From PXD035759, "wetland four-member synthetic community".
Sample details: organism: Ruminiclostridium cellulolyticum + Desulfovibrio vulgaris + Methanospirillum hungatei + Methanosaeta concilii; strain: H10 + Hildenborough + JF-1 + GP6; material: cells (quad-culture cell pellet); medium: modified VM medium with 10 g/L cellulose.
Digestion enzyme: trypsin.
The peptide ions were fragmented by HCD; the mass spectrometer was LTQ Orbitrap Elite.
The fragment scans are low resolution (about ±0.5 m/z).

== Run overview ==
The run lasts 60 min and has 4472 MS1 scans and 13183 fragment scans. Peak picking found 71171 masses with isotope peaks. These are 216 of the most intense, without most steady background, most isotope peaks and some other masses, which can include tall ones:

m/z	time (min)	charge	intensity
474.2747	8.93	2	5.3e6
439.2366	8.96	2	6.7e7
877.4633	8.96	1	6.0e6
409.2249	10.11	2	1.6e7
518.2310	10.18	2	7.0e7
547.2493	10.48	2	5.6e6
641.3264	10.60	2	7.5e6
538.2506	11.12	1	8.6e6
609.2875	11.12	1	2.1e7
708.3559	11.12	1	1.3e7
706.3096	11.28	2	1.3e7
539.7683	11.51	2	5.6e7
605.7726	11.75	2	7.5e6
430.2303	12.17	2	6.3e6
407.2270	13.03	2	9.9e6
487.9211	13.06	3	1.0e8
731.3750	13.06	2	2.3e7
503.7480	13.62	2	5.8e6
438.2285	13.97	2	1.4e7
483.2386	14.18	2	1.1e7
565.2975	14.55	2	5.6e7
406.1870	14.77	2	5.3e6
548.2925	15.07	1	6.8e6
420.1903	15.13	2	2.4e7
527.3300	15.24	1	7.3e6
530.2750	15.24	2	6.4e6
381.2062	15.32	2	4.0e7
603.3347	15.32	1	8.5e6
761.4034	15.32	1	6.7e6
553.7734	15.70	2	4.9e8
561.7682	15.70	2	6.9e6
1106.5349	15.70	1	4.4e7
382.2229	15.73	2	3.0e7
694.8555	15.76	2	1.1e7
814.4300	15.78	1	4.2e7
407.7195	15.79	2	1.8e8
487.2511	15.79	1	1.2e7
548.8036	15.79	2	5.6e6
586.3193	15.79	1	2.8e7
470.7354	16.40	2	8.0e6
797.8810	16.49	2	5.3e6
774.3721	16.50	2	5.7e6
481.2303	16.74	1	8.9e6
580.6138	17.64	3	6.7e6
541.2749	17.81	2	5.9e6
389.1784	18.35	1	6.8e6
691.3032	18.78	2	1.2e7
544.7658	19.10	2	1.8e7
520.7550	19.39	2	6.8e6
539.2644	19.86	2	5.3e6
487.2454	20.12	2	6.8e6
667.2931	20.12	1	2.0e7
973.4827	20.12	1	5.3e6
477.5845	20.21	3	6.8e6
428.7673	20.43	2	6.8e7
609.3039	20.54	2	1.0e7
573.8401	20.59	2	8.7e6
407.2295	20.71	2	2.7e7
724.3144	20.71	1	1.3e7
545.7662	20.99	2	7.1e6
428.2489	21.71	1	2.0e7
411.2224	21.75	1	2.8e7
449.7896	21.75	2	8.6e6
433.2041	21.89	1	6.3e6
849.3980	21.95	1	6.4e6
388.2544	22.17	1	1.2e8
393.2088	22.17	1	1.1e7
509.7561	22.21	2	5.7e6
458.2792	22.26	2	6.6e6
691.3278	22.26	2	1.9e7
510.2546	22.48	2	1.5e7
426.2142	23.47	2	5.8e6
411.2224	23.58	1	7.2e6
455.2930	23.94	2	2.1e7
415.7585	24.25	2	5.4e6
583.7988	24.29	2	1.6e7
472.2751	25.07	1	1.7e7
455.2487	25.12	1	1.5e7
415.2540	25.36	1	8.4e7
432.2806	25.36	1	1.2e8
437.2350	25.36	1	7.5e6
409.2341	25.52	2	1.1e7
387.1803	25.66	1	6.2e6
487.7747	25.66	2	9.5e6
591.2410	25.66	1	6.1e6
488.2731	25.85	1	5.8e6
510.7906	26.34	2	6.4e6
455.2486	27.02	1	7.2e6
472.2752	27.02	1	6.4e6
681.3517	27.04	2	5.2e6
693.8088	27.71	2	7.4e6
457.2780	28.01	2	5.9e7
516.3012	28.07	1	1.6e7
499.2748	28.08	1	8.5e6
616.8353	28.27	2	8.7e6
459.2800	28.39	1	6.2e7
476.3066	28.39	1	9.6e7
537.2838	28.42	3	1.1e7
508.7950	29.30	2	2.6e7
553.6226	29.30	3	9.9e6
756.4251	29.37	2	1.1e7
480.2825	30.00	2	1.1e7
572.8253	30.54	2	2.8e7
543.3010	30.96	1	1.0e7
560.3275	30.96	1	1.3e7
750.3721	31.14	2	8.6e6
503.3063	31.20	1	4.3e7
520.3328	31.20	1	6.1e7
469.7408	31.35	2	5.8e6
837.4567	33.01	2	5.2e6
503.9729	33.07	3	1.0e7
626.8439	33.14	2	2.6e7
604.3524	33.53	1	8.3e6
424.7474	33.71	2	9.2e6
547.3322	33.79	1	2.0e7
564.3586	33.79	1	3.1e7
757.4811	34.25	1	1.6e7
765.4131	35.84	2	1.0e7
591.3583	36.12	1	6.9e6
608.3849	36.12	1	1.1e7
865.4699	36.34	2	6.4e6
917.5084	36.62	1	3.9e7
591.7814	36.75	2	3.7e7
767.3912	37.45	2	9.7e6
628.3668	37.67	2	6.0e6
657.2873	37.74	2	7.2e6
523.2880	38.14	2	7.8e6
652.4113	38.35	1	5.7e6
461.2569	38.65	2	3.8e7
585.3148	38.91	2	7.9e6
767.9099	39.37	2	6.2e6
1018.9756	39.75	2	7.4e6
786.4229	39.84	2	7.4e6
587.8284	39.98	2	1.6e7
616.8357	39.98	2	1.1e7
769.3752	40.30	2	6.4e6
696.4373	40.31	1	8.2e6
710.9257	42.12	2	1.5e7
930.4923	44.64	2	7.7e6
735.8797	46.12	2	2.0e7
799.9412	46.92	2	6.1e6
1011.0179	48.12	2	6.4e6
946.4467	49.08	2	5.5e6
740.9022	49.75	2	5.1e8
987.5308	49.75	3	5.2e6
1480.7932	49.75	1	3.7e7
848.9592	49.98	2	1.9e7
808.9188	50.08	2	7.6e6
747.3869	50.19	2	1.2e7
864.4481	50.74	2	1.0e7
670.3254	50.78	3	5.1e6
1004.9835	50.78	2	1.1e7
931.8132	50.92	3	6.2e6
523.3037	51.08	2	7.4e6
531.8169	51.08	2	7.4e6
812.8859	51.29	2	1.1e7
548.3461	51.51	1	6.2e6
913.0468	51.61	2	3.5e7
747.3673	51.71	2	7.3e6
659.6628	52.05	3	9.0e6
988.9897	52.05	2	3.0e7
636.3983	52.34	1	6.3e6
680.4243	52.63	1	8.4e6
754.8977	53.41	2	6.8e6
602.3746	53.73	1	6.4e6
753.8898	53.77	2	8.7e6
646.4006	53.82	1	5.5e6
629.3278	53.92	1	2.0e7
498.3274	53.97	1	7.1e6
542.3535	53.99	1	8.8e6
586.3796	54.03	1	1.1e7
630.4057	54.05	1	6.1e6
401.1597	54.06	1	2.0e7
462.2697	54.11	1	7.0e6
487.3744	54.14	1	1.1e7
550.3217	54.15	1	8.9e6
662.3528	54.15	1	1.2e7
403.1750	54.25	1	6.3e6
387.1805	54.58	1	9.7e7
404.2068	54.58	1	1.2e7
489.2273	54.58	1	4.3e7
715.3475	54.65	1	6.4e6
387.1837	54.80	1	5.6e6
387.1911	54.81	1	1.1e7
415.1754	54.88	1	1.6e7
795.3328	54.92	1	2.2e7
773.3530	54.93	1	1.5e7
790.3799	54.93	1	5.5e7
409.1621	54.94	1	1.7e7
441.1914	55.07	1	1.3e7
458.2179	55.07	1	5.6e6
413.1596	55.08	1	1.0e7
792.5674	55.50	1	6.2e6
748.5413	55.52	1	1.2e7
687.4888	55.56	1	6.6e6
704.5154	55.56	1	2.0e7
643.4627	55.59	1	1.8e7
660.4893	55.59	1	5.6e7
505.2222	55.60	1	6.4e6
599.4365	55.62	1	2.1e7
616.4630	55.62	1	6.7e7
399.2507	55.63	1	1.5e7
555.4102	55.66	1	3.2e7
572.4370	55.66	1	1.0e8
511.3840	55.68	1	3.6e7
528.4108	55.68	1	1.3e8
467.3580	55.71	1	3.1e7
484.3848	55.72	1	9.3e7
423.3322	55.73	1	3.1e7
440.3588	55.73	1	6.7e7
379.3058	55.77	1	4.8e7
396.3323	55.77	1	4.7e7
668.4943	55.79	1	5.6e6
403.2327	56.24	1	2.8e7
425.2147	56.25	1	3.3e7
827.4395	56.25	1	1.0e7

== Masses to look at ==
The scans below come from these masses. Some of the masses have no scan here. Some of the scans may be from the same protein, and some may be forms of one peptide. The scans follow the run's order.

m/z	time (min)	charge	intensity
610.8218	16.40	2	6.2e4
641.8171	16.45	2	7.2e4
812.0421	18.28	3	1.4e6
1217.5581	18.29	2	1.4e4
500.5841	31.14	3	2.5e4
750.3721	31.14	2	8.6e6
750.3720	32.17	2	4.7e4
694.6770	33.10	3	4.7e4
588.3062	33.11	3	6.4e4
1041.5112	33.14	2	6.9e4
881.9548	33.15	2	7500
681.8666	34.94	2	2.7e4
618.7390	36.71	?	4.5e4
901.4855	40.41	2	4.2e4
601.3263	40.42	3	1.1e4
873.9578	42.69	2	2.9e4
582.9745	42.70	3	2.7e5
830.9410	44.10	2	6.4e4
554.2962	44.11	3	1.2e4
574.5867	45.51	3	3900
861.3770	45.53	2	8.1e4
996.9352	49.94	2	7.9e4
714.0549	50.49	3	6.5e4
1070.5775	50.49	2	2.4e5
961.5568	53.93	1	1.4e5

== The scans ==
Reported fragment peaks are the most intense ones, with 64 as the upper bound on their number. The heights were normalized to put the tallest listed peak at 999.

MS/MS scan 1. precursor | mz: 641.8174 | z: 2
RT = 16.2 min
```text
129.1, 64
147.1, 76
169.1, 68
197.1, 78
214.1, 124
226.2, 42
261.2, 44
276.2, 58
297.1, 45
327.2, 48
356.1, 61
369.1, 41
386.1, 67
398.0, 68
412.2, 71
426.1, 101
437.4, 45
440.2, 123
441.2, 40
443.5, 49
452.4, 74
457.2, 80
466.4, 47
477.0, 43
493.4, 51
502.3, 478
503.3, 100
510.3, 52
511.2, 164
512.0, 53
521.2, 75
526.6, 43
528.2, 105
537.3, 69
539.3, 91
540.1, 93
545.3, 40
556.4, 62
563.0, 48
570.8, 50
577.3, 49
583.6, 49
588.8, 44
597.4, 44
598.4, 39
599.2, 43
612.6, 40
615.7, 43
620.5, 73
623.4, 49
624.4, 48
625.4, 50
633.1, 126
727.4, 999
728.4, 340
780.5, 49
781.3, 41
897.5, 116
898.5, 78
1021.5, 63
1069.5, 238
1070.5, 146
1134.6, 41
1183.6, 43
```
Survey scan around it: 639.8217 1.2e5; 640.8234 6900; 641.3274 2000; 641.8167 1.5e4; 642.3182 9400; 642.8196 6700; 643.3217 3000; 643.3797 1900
Fragment ions: 727.4 [y6], 502.3 [y4], 728.4 [y6 iso1], 1069.5 [y10], 1070.5 [y10 iso1], 633.1 [prec-H2O(2+)], 214.1 [b2], 440.2 [y8-H2O(2+)], 897.5 [y8], 528.2 [a6], 426.1 [b5-NH3], 503.3 [y4 iso1], 539.3 [b6-NH3], 898.5 [y8 iso1], 197.1 [b2-NH3], 147.1 [y1], 386.1 [b4], 129.1 [y1-H2O], 556.4 [b6], 276.2 [y2], 1183.6 [y11], 369.1 [b4-NH3]
Interpretation: VNGDGIPQPEEK, probability 0.99
From: cellulase (Ccel_2442, B8I606)

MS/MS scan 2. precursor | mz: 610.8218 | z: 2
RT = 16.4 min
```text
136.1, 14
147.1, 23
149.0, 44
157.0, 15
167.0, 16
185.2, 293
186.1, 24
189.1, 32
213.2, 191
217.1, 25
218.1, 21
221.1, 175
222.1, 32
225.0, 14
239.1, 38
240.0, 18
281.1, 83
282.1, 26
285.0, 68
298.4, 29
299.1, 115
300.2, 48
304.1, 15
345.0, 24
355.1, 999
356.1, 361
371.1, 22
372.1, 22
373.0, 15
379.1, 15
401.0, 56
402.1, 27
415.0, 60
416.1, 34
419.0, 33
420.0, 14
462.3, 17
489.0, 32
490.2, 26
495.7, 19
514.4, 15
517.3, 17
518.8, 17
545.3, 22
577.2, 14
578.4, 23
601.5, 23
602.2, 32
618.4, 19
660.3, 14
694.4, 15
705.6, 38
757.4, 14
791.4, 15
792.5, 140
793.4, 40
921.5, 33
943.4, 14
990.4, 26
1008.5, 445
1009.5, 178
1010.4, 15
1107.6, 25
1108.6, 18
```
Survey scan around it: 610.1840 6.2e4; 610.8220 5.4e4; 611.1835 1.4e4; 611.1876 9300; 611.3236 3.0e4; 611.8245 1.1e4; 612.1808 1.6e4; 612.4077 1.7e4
Fragment ions: 1008.5 [y10], 185.2 [a2], 213.2 [b2], 1009.5 [y10 iso1], 792.5 [y8], 793.4 [y8 iso1], 705.6 [y7], 921.5 [y9], 990.4 [y10-H2O], 1107.6 [y11], 147.1 [y1], 1108.6 [y11 iso1], 517.3 [y5]
Interpretation: IVSESSTDALAK, probability 0.99
From: cellulase (Ccel_2442, B8I606)

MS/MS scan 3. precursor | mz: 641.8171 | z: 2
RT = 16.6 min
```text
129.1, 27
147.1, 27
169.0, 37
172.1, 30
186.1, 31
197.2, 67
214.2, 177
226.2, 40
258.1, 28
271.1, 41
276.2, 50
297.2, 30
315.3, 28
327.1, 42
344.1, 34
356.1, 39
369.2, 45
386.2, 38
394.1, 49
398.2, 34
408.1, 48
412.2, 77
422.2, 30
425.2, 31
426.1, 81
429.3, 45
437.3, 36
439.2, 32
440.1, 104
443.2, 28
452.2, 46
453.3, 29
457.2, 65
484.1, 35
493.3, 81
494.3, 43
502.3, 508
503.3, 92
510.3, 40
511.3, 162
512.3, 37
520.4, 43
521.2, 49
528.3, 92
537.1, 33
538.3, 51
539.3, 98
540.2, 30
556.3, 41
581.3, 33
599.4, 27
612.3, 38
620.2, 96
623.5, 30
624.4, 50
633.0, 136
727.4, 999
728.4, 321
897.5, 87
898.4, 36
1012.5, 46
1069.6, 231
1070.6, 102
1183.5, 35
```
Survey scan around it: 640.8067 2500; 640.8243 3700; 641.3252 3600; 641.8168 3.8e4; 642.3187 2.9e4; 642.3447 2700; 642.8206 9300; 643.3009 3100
The same precursor as scan 1 and at about the same time. Recurring here: scan 1's b6, y1, y2, y4, y6, y8, y10 and y11.
Fragment ions: 727.4 [y6], 502.3 [y4], 728.4 [y6 iso1], 1069.6 [y10], 214.2 [b2], 633.0 [prec-H2O(2+)], 1070.6 [y10 iso1], 539.3 [b6-NH3], 528.3 [a6], 503.3 [y4 iso1], 897.5 [y8], 426.1 [b5-NH3], 197.2 [b2-NH3], 538.3 [b6-H2O], 276.2 [y2], 1012.5 [y9], 369.2 [b4-NH3], 271.1 [b3], 556.3 [b6], 386.2 [b4], 612.3 [y5-H2O], 898.4 [y8 iso1], 1183.5 [y11], 425.2 [b5-H2O], 186.1 [a2], 540.2 [b6-NH3 iso1], 443.2 [b5], 258.1 [y2-H2O], 147.1 [y1], 129.1 [y1-H2O]
Interpretation: VNGDGIPQPEEK, probability 0.99
From: cellulase (Ccel_2442, B8I606)

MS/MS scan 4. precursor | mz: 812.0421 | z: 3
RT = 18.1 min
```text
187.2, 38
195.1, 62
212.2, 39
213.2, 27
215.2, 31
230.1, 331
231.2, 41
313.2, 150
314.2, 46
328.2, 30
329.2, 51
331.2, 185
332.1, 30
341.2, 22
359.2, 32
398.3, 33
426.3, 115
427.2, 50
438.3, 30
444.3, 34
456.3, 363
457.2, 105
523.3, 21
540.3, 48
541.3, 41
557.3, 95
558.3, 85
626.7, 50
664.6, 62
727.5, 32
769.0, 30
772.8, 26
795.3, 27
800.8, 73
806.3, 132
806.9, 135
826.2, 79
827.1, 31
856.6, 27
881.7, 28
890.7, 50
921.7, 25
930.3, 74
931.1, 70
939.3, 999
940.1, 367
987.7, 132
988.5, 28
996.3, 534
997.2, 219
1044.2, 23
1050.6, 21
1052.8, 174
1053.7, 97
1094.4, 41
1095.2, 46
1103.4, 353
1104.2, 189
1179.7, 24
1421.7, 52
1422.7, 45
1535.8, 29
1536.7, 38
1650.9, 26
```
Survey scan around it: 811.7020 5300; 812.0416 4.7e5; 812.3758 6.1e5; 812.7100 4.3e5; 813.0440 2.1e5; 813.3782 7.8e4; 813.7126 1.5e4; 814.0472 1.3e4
Fragment ions: 939.3 [y17(2+) or b17(2+)], 996.3 [y18(2+)], 456.3 [y4], 1103.4 [y20(2+)], 230.1 [b2], 331.2 [b3], 1052.8 [y19(2+)], 313.2 [b3-H2O], 806.3 [prec-H2O(3+)], 426.3 [b4-H2O], 457.2 [y4 iso1], 557.3 [y5], 826.2 [y15(2+)], 890.7 [y16(2+)], 212.2 [b2-H2O], 1536.7 [y14], 444.3 [b4], 727.5 [y7], 359.2 [y3], 438.3 [y4-H2O], 769.0 [y14(2+)], 856.6 [y8], 1650.9 [y15], 1179.7 [y11], 341.2 [y3-H2O], 1050.6 [y10]
Interpretation: TQTINPENQNDEGHEAVTPPDK, probability 0.99
From: Uncharacterized protein (Ccel_0698, B8I7S0)

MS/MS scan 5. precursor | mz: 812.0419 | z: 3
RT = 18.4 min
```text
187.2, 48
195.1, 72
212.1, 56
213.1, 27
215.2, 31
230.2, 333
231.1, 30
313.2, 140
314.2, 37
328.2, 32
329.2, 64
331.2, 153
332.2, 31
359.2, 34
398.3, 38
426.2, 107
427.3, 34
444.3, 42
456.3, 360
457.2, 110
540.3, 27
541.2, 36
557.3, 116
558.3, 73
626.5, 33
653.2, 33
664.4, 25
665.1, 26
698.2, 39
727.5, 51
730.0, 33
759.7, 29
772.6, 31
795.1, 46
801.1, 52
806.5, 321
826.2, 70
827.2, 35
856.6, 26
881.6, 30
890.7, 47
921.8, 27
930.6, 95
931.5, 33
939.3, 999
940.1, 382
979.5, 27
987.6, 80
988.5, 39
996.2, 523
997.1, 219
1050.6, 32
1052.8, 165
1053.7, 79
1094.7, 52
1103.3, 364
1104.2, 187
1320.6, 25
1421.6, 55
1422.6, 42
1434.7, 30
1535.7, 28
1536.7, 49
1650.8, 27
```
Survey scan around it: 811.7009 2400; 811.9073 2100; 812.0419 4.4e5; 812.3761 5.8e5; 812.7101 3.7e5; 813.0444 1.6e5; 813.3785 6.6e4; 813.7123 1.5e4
Same precursor as scan 4 and at about the same time. Recurring here: that scan's y10, y14, y15, y15(2+), y16(2+), y18(2+), y19(2+) and y20(2+).
Fragment ions: 939.3 [y17(2+) or b17(2+)], 996.2 [y18(2+)], 1103.3 [y20(2+)], 456.3 [y4], 230.2 [b2], 1052.8 [y19(2+)], 331.2 [b3], 313.2 [b3-H2O], 557.3 [y5], 457.2 [y4 iso1], 426.2 [b4-H2O], 930.6 [b17-H2O(2+) or y17-NH3(2+)], 826.2 [y15(2+)], 212.1 [b2-H2O], 727.5 [y7], 1536.7 [y14], 890.7 [y16(2+)], 444.3 [b4], 541.2 [b5-NH3], 359.2 [y3], 1050.6 [y10], 1650.8 [y15], 856.6 [y8]
Interpretation: TQTINPENQNDEGHEAVTPPDK, probability 0.99
From: Uncharacterized protein (Ccel_0698, B8I7S0)

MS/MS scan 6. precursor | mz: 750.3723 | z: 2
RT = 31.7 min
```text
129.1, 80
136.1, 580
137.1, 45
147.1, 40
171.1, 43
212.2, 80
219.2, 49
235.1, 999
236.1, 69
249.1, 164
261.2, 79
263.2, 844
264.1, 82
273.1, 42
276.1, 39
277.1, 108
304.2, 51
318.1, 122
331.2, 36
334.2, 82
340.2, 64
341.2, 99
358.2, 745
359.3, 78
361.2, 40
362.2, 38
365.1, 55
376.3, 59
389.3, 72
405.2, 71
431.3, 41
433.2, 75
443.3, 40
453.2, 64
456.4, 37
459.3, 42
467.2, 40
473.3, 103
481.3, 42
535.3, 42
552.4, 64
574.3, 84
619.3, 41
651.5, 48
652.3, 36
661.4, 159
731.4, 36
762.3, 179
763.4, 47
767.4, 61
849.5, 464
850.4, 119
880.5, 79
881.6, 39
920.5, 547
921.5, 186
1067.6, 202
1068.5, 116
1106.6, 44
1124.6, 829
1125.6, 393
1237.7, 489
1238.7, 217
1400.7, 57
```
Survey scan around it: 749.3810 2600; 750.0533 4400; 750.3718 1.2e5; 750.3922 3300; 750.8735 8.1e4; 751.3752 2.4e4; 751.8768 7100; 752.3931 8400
Fragment ions: 235.1 [a2], 263.2 [b2], 1124.6 [y11], 358.2 [y3], 136.1 [immonium Y], 920.5 [y9], 1237.7 [y12], 849.5 [y8], 1125.6 [y11 iso1], 1238.7 [y12 iso1], 1067.6 [y10], 921.5 [y9 iso1], 762.3 [y7], 661.4 [y6], 850.4 [y8 iso1], 1068.5 [y10 iso1], 473.3 [y4], 341.2 [y3-NH3], 574.3 [y5], 129.1 [y1-H2O], 261.2 [y2], 433.2 [b4], 405.2 [a4], 552.4 [a5], 340.2 [y3-H2O], 376.3 [b3], 1400.7 [y13], 651.5 [b6], 763.4 [y7 iso1], 1106.6 [y11-H2O], 619.3 [y12(2+)], 147.1 [y1]
Interpretation: VYLGFASTSTDPNK, probability 0.99
From: cellulase (Ccel_2442, B8I606)

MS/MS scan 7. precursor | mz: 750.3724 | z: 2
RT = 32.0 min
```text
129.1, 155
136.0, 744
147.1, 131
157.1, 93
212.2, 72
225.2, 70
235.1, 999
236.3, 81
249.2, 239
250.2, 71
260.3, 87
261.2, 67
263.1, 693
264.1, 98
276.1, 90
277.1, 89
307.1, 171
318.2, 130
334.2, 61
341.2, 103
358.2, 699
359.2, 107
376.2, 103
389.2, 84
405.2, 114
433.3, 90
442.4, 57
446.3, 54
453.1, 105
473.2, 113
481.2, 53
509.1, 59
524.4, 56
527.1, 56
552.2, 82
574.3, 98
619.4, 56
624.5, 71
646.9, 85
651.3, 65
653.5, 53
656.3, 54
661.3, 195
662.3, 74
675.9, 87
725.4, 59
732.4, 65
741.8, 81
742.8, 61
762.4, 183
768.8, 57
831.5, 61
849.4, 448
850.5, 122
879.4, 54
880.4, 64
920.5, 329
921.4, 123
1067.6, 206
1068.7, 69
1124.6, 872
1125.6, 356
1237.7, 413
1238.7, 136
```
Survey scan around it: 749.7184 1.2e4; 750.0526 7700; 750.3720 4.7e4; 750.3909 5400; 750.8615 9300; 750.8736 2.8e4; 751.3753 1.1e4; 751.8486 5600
The same precursor as scan 6 and at about the same time. Shared peaks include scan 6's y6, y7, y8, y9, y10, y11, y12 and y12(2+).
Fragment ions: 235.1 [a2], 1124.6 [y11], 136.0 [immonium Y], 358.2 [y3], 263.1 [b2], 849.4 [y8], 1237.7 [y12], 1125.6 [y11 iso1], 920.5 [y9], 1067.6 [y10], 661.3 [y6], 762.4 [y7], 129.1 [y1-H2O], 1238.7 [y12 iso1], 147.1 [y1], 921.4 [y9 iso1], 850.5 [y8 iso1], 405.2 [a4], 473.2 [y4], 359.2 [y3 iso1], 376.2 [b3], 341.2 [y3-NH3], 574.3 [y5], 433.3 [b4], 662.3 [y6 iso1], 1068.7 [y10 iso1], 261.2 [y2], 651.3 [b6], 831.5 [y8-H2O], 619.4 [y12(2+)]
Interpretation: VYLGFASTSTDPNK, probability 0.99
From: cellulase (Ccel_2442, B8I606)

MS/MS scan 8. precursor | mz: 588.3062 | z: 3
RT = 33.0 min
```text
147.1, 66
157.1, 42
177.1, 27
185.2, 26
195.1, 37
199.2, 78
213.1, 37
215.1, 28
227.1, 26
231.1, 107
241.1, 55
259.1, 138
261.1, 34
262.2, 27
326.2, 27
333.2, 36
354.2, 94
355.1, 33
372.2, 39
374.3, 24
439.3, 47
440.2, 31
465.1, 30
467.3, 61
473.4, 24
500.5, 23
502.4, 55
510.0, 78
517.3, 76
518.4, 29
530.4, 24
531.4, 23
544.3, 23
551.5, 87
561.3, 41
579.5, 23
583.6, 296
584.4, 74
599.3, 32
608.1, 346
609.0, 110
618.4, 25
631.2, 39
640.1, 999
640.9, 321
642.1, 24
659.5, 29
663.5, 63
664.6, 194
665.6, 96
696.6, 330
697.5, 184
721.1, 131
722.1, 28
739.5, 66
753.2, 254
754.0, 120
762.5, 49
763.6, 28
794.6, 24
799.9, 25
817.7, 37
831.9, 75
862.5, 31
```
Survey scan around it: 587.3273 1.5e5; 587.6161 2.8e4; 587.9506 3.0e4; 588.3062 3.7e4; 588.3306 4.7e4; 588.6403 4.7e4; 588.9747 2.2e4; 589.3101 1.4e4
Fragment ions: 640.1 [y11(2+)], 696.6 [y12(2+)], 583.6 [y10(2+)], 753.2 [y13(2+)], 231.1 [a2], 354.2 [b3-H2O], 517.3 [y5], 147.1 [y1], 467.3 [b4-H2O], 241.1 [b2-H2O], 372.2 [b3], 333.2 [y3], 355.1 [b3-H2O iso1], 862.5 [y8], 518.4 [y5 iso1], 618.4 [y6]
Interpretation: EELILM[Oxidation]RPFTPSGEK, probability 0.99
From: Uncharacterized protein (Ccel_0698, B8I7S0)

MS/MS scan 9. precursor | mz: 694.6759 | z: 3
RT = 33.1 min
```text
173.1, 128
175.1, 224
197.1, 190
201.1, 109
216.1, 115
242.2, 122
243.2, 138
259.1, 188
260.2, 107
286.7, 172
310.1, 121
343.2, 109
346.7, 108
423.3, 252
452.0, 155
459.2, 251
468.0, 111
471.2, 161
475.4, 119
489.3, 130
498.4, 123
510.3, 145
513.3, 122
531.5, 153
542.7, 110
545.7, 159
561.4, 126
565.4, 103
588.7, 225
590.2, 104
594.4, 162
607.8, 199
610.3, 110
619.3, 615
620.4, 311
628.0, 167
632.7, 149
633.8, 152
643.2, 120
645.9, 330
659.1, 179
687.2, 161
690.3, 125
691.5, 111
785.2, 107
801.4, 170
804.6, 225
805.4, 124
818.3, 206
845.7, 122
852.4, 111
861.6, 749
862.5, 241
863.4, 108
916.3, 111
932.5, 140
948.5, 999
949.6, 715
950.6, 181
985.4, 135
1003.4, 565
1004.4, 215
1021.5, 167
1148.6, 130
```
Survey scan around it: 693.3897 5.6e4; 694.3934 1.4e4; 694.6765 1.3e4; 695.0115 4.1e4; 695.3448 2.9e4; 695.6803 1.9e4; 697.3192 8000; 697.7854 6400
Fragment ions: 948.5 [y9], 861.6 [y8], 949.6 [y9 iso1], 619.3 [y5], 1003.4 [b12-H2O], 620.4 [y5 iso1], 423.3 [y3], 862.5 [y8 iso1], 804.6 [y7], 175.1 [a2], 1004.4 [b12-H2O iso1], 1021.5 [b12], 531.5 [y10(2+)], 243.2 [y2-NH3], 489.3 [b6], 1148.6 [y11], 805.4 [y7 iso1], 468.0 [b11(2+)], 343.2 [b4-H2O], 590.2 [b7]
Interpretation: AMTGGATASDASISGNAPVYLK, probability 0.99
From: cellulase (Ccel_2442, B8I606)

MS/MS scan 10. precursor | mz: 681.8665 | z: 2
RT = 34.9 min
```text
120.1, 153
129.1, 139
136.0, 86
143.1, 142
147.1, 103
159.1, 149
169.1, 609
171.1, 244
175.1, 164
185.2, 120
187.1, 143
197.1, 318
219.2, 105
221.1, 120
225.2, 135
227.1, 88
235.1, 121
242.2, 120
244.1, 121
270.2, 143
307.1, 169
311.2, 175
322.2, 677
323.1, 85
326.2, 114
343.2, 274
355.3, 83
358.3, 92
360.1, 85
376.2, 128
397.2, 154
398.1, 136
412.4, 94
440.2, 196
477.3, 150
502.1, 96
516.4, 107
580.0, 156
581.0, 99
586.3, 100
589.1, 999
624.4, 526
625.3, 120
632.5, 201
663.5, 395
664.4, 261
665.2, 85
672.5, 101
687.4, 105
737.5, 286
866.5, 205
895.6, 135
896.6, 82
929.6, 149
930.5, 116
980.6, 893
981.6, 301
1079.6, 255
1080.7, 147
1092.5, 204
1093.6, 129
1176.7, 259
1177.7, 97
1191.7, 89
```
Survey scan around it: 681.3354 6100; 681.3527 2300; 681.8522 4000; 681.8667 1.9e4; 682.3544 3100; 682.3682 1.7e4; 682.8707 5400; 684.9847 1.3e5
Fragment ions: 589.1 [y11(2+)], 980.6 [y9], 169.1 [b2-H2O], 624.4 [y6], 981.6 [y9 iso1], 737.5 [y7], 1176.7 [y11], 1079.6 [y10], 866.5 [y8], 632.5 [y12(2+)], 120.1 [immonium F], 477.3 [y5], 159.1 [a2], 1080.7 [y10 iso1], 187.1 [b2], 129.1 [y1-H2O], 376.2 [y4], 625.3 [y6 iso1], 147.1 [y1], 1177.7 [y11 iso1], 358.3 [y4-H2O], 355.3 [a4]
Interpretation: VSPVNEIFTGTAK, probability 0.99
From: A-type ATP synthase subunit I (atpI, F4BZ07, Methanothrix soehngenii)

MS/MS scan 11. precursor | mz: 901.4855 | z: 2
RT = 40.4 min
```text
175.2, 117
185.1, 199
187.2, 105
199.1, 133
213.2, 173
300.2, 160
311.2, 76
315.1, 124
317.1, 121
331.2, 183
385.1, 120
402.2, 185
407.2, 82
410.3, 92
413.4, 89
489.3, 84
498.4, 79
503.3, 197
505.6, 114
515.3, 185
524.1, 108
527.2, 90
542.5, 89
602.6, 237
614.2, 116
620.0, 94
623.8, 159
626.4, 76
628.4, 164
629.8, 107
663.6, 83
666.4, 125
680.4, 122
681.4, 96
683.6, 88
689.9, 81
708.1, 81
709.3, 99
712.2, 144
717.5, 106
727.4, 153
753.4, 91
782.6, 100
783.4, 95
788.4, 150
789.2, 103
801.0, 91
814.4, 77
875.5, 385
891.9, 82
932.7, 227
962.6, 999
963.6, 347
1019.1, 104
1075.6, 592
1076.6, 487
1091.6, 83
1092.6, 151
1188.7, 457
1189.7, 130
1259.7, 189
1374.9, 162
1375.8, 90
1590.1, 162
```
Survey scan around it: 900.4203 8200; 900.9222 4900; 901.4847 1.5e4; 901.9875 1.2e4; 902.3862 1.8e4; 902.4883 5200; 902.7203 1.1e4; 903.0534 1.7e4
Fragment ions: 962.6 [y9], 1075.6 [y10], 1076.6 [y10 iso1], 1188.7 [y11], 875.5 [y8], 963.6 [y9 iso1], 185.1 [a2], 503.3 [y4], 1259.7 [y12], 515.3 [a5], 402.2 [y3], 213.2 [b2], 1374.9 [y13], 300.2 [b3], 727.4 [b7], 788.4 [y7], 1189.7 [y11 iso1], 385.1 [y3-NH3], 175.2 [y1], 614.2 [b6], 717.5 [y6], 410.3 [b4-H2O], 1375.8 [y13 iso1], 814.4 [b16(2+)]
Interpretation: IVSQN[Deamidated]ALISSADVTNIR, probability 0.95
From: cellulase (Ccel_2442, B8I606)

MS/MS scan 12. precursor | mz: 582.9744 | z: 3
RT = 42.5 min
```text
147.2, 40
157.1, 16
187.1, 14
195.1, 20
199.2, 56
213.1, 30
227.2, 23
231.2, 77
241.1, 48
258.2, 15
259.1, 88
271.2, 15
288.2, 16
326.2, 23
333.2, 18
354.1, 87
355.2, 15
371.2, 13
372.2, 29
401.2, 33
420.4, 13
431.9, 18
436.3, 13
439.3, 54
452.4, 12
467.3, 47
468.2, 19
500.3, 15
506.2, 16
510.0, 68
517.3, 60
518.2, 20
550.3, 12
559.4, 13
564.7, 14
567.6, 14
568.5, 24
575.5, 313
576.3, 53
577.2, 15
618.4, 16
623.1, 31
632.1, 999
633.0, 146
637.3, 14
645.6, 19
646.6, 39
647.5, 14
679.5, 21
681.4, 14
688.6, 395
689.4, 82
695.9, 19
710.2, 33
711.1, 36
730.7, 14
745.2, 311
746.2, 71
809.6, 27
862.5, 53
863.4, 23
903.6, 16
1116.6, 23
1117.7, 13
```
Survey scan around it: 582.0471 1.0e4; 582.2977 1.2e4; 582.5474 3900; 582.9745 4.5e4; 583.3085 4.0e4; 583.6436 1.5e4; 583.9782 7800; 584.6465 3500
Relative to scan 8, the neutral mass is about 16.00 Da lighter. Recurring here: scan 8's b3, y1, y5 and y8. Moved by the same mass, divided by the ion's charge: that scan's y10(2+) to 575.5, y11(2+) to 632.1, y12(2+) to 688.6, y13(2+) to 745.2.
Fragment ions: 632.1 [y11(2+)], 688.6 [y12(2+)], 575.5 [y10(2+)], 745.2 [y13(2+)], 259.1 [b2], 354.1 [b3-H2O], 231.2 [a2], 510.0 [y9(2+)], 517.3 [y5], 862.5 [y8], 241.1 [b2-H2O], 467.3 [b4-H2O], 147.2 [y1], 372.2 [b3], 809.6 [y14(2+)], 863.4 [y8 iso1], 679.5 [y12-H2O(2+)], 518.2 [y5 iso1], 468.2 [b4-H2O iso1], 355.2 [b3-H2O iso1]
Interpretation: EELILMRPFTPSGEK, probability 0.99
From: Uncharacterized protein (Ccel_0698, B8I7S0)

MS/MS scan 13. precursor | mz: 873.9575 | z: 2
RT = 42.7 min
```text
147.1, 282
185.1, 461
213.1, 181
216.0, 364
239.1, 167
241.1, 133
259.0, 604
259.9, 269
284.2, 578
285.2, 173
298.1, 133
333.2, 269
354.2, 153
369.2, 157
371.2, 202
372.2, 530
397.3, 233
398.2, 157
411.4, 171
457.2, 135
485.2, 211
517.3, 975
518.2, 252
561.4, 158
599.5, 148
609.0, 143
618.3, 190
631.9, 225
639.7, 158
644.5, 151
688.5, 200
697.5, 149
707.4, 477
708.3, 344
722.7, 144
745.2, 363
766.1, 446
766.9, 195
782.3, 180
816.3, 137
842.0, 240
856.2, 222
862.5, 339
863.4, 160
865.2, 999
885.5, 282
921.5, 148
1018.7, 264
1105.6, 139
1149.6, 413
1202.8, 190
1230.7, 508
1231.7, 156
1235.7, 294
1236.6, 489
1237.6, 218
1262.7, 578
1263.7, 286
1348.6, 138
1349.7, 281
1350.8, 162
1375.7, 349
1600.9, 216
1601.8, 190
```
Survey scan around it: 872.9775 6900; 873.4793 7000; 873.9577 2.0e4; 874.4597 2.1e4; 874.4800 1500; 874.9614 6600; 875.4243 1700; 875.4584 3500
Same neutral mass as scan 12, at another charge and at about the same time. Shared peaks include that scan's b2, b3, y1, y5, y8, y11(2+), y12(2+) and y13(2+).
Fragment ions: 865.2 [prec-H2O(2+)], 517.3 [y5], 259.0 [b2], 1262.7 [y11], 372.2 [b3], 1230.7 [b10], 1149.6 [y10], 745.2 [y13(2+)], 1375.7 [y12], 862.5 [y8], 1263.7 [y11 iso1], 885.5 [b7], 147.1 [y1], 333.2 [y3], 1018.7 [y9], 518.2 [y5 iso1], 631.9 [y11(2+)], 1600.9 [b14], 485.2 [b4], 688.5 [y12(2+)], 618.3 [y6], 1601.8 [b14 iso1], 863.4 [y8 iso1], 1231.7 [b10 iso1], 354.2 [b3-H2O], 457.2 [a4], 241.1 [b2-H2O]
Interpretation: EELILMRPFTPSGEK, probability 0.99
From: Uncharacterized protein (Ccel_0698, B8I7S0)

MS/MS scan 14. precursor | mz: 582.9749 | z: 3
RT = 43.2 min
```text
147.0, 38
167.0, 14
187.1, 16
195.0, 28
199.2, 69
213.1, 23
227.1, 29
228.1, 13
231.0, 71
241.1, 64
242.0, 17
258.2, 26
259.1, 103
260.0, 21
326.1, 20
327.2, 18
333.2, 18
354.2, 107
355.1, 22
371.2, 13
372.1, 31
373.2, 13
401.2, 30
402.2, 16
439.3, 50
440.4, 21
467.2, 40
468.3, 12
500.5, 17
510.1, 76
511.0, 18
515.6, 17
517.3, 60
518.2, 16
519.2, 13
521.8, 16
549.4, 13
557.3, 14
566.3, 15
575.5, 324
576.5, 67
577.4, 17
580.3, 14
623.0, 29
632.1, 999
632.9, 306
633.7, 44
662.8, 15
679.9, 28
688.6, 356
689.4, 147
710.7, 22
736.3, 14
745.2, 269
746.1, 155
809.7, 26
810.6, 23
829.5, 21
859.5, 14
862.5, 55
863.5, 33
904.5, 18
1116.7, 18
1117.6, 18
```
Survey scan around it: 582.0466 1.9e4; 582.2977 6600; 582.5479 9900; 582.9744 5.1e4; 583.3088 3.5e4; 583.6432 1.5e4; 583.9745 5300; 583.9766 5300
The same precursor as scan 12. Shared peaks include scan 12's y5, y8, y9(2+), y10(2+), y11(2+), y12(2+), y13(2+) and y14(2+).
Fragment ions: 632.1 [y11(2+)], 688.6 [y12(2+)], 575.5 [y10(2+)], 745.2 [y13(2+)], 354.2 [b3-H2O], 510.1 [y9(2+)], 231.0 [a2], 241.1 [b2-H2O], 517.3 [y5], 862.5 [y8], 147.0 [y1], 863.5 [y8 iso1], 372.1 [b3], 623.0 [y11-H2O(2+)], 809.7 [y14(2+)], 258.2 [y2-H2O], 355.1 [b3-H2O iso1], 518.2 [y5 iso1]
Interpretation: EELILMRPFTPSGEK, probability 0.99
From: Uncharacterized protein (Ccel_0698, B8I7S0)

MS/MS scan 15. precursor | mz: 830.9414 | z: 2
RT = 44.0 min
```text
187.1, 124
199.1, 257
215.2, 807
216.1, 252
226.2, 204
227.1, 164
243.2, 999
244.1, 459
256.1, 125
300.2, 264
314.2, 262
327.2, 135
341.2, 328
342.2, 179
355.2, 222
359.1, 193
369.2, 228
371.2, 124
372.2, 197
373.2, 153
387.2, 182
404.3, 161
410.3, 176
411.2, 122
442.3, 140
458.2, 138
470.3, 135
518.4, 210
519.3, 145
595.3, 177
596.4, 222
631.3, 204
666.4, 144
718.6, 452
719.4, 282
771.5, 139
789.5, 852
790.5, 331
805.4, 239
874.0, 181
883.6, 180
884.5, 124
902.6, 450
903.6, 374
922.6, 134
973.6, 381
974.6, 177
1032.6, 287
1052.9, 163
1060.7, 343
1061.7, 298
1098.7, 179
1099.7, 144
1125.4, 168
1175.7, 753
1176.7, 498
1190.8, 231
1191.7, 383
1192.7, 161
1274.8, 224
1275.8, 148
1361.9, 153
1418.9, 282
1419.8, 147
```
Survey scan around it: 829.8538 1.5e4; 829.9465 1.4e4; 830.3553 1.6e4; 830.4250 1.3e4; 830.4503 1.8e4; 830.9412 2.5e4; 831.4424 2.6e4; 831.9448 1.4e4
Fragment ions: 243.2 [b2], 789.5 [y8], 215.2 [a2], 1175.7 [y12], 1176.7 [y12 iso1], 718.6 [y7], 902.6 [y9], 973.6 [y10], 1060.7 [y11], 790.5 [y8 iso1], 1418.9 [y15], 300.2 [b3], 369.2 [b4-H2O], 1274.8 [y13], 518.4 [y5], 631.3 [y6], 387.2 [b4], 974.6 [y10 iso1], 404.3 [y4], 1361.9 [y14], 1275.8 [y13 iso1], 1419.8 [y15 iso1], 771.5 [y8-H2O], 458.2 [a5]
Interpretation: LEGSVDSAIASLNGSIK, probability 0.99
From: A-type ATP synthase subunit I (atpI, F4BZ07, Methanothrix soehngenii)

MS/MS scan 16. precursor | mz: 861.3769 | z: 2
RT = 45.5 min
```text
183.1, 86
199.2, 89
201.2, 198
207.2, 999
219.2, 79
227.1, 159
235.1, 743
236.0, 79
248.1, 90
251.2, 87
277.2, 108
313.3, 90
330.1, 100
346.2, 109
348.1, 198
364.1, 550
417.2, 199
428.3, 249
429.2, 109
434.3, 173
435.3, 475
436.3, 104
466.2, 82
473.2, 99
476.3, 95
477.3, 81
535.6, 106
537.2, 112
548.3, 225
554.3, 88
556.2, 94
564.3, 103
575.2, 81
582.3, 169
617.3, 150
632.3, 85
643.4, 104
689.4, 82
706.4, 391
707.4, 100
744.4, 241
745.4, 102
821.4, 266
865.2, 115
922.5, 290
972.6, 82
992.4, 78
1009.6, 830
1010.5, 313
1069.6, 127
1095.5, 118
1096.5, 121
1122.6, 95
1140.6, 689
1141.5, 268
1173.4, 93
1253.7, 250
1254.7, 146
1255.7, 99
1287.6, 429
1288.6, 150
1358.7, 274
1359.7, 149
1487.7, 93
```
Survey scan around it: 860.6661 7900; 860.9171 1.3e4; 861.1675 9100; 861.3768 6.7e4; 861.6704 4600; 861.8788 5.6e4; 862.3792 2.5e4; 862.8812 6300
Fragment ions: 207.2 [a2], 1009.6 [y9], 235.1 [b2], 1140.6 [y10], 364.1 [b3], 435.3 [b4], 1287.6 [y11], 706.4 [y6], 1010.5 [y9 iso1], 922.5 [y8], 1358.7 [y12], 1141.5 [y10 iso1], 821.4 [y7], 744.4 [y13(2+)], 548.3 [y4], 417.2 [b4-H2O], 434.3 [y3], 582.3 [b5], 1359.7 [y12 iso1], 346.2 [b3-H2O], 436.3 [b4 iso1], 564.3 [b5-H2O], 707.4 [y6 iso1], 1122.6 [y10-H2O], 1487.7 [y13], 248.1 [y2], 554.3 [a5], 632.3 [y5-NH3], 689.4 [y6-NH3], 992.4 [y9-NH3]
Interpretation: SFEAFMSTDGTNWTK, probability 0.99
From: cellulase (Ccel_2442, B8I606)

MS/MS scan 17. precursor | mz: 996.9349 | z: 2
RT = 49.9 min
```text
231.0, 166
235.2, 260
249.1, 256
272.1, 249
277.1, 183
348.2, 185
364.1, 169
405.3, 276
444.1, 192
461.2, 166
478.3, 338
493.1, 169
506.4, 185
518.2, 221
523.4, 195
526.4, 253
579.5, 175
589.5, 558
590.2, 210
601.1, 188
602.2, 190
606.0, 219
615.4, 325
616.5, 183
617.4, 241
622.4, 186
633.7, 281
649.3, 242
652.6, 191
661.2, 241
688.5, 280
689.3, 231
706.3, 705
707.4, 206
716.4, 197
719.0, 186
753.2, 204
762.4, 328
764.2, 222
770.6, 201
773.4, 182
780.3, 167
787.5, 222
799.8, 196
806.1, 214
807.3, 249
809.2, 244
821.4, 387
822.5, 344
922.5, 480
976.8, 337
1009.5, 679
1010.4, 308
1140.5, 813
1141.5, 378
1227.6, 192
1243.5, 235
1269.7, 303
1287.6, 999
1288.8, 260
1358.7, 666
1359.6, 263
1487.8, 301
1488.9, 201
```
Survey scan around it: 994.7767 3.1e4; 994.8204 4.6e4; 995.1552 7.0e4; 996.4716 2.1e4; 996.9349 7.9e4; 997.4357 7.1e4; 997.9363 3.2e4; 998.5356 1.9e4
Compared with scan 16, this peptide measures about 271.12 Da heavier. Shared peaks include that scan's y7, y8, y9, y10, y11, y12 and y13. Shifted by that mass: scan 16's b2 to 506.4 (b5 here).
Fragment ions: 1287.6 [y11], 1140.5 [y10], 706.3 [b7 or y6], 1009.5 [y9], 1358.7 [y12], 922.5 [y8], 821.4 [y7], 1141.5 [y10 iso1], 478.3 [a5], 1010.4 [y9 iso1], 1487.8 [y13], 688.5 [y6-H2O or b7-H2O], 1359.6 [y12 iso1], 1288.8 [y11 iso1], 272.1 [b3], 649.3 [y5], 617.4 [b6-H2O], 1488.9 [y13 iso1], 506.4 [b5]
Interpretation: VGDSFEAFMSTDGTNWTK, probability 0.99
From: cellulase (Ccel_2442, B8I606)

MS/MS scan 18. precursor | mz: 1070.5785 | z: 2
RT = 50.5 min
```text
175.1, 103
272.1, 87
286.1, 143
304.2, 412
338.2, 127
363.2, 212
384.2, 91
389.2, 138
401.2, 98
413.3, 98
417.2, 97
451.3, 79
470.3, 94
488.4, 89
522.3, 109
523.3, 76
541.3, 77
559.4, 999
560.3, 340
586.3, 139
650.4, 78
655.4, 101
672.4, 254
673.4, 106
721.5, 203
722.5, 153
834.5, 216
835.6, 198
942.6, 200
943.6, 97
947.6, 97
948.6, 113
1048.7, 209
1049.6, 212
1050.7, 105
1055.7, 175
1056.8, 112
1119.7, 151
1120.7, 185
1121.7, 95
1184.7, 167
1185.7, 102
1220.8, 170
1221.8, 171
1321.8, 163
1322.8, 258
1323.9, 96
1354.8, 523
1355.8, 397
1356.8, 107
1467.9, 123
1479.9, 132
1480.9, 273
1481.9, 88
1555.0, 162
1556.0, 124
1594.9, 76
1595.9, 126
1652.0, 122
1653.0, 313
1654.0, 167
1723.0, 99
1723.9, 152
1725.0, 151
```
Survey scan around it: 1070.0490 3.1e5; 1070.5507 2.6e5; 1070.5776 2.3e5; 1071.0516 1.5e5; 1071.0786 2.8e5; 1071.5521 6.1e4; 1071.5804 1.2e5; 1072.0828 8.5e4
Fragment ions: 559.4 [y5], 1354.8 [y13], 1355.8 [y13 iso1], 560.3 [y5 iso1], 672.4 [y6], 363.2 [y3], 942.6 [y9], 1055.7 [y10], 1184.7 [y11], 1555.0 [y15], 586.3 [b6], 1556.0 [y15 iso1], 1467.9 [y14], 1056.8 [y10 iso1], 673.4 [b7], 1185.7 [y11 iso1], 655.4 [b7-H2O or y6-NH3], 1723.0 [y17-NH3], 401.2 [b4], 943.6 [y9 iso1], 272.1 [b3], 541.3 [y5-H2O]
Interpretation: TGIEGQSIGLELGNVLPVSEK, probability 0.99
From: Extracellular solute-binding protein family 1 (Ccel_3246, B8I0X9)

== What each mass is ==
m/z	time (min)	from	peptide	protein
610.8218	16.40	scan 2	IVSESSTDALAK	cellulase (B8I606)
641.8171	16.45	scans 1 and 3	VNGDGIPQPEEK	cellulase (B8I606)
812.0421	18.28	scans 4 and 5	TQTINPENQNDEGHEAVTPPDK	Uncharacterized protein (B8I7S0)
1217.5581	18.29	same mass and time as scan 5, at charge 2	TQTINPENQNDEGHEAVTPPDK	Uncharacterized protein (B8I7S0)
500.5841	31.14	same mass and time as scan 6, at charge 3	VYLGFASTSTDPNK	cellulase (B8I606)
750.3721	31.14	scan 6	VYLGFASTSTDPNK	cellulase (B8I606)
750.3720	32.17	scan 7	VYLGFASTSTDPNK	cellulase (B8I606)
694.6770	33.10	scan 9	AMTGGATASDASISGNAPVYLK	cellulase (B8I606)
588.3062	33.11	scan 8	EELILM[Oxidation]RPFTPSGEK	Uncharacterized protein (B8I7S0)
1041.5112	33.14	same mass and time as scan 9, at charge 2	AMTGGATASDASISGNAPVYLK	cellulase (B8I606)
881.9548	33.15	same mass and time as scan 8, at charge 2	EELILM[Oxidation]RPFTPSGEK	Uncharacterized protein (B8I7S0)
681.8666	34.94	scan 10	VSPVNEIFTGTAK	atpI
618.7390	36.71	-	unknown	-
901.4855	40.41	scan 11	IVSQN[Deamidated]ALISSADVTNIR	cellulase (B8I606)
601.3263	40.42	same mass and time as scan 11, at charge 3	IVSQN[Deamidated]ALISSADVTNIR	cellulase (B8I606)
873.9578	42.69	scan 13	EELILMRPFTPSGEK	Uncharacterized protein (B8I7S0)
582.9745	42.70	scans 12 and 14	EELILMRPFTPSGEK	Uncharacterized protein (B8I7S0)
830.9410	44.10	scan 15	LEGSVDSAIASLNGSIK	atpI
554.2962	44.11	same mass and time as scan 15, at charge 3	LEGSVDSAIASLNGSIK	atpI
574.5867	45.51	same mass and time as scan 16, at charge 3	SFEAFMSTDGTNWTK	cellulase (B8I606)
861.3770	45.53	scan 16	SFEAFMSTDGTNWTK	cellulase (B8I606)
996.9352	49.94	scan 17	VGDSFEAFMSTDGTNWTK	cellulase (B8I606)
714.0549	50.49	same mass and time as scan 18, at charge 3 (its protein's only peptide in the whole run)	TGIEGQSIGLELGNVLPVSEK	Extracellular solute-binding protein family 1 (B8I0X9) (rests on one peptide)
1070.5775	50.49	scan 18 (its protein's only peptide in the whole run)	TGIEGQSIGLELGNVLPVSEK	Extracellular solute-binding protein family 1 (B8I0X9) (rests on one peptide)
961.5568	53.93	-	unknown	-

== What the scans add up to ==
- Scans 1, 2, 3, 6, 7, 9, 11, 16 and 17: 7 peptides of cellulase (Ccel_2442, B8I606). These scans cover residues 97-108, 140-161, 165-182, 195-208, 309-325 and 593-604 of its 870 residues.
- Scans 4, 5, 8, 12, 13 and 14: 2 peptides of Uncharacterized protein (Ccel_0698, B8I7S0). These scans cover residues 742-756 and 889-910 of its 945 residues.
- Scans 10 and 15: 2 peptides of A-type ATP synthase subunit I (atpI, F4BZ07, Methanothrix soehngenii). These scans cover residues 162-174 and 208-224 of its 677 residues.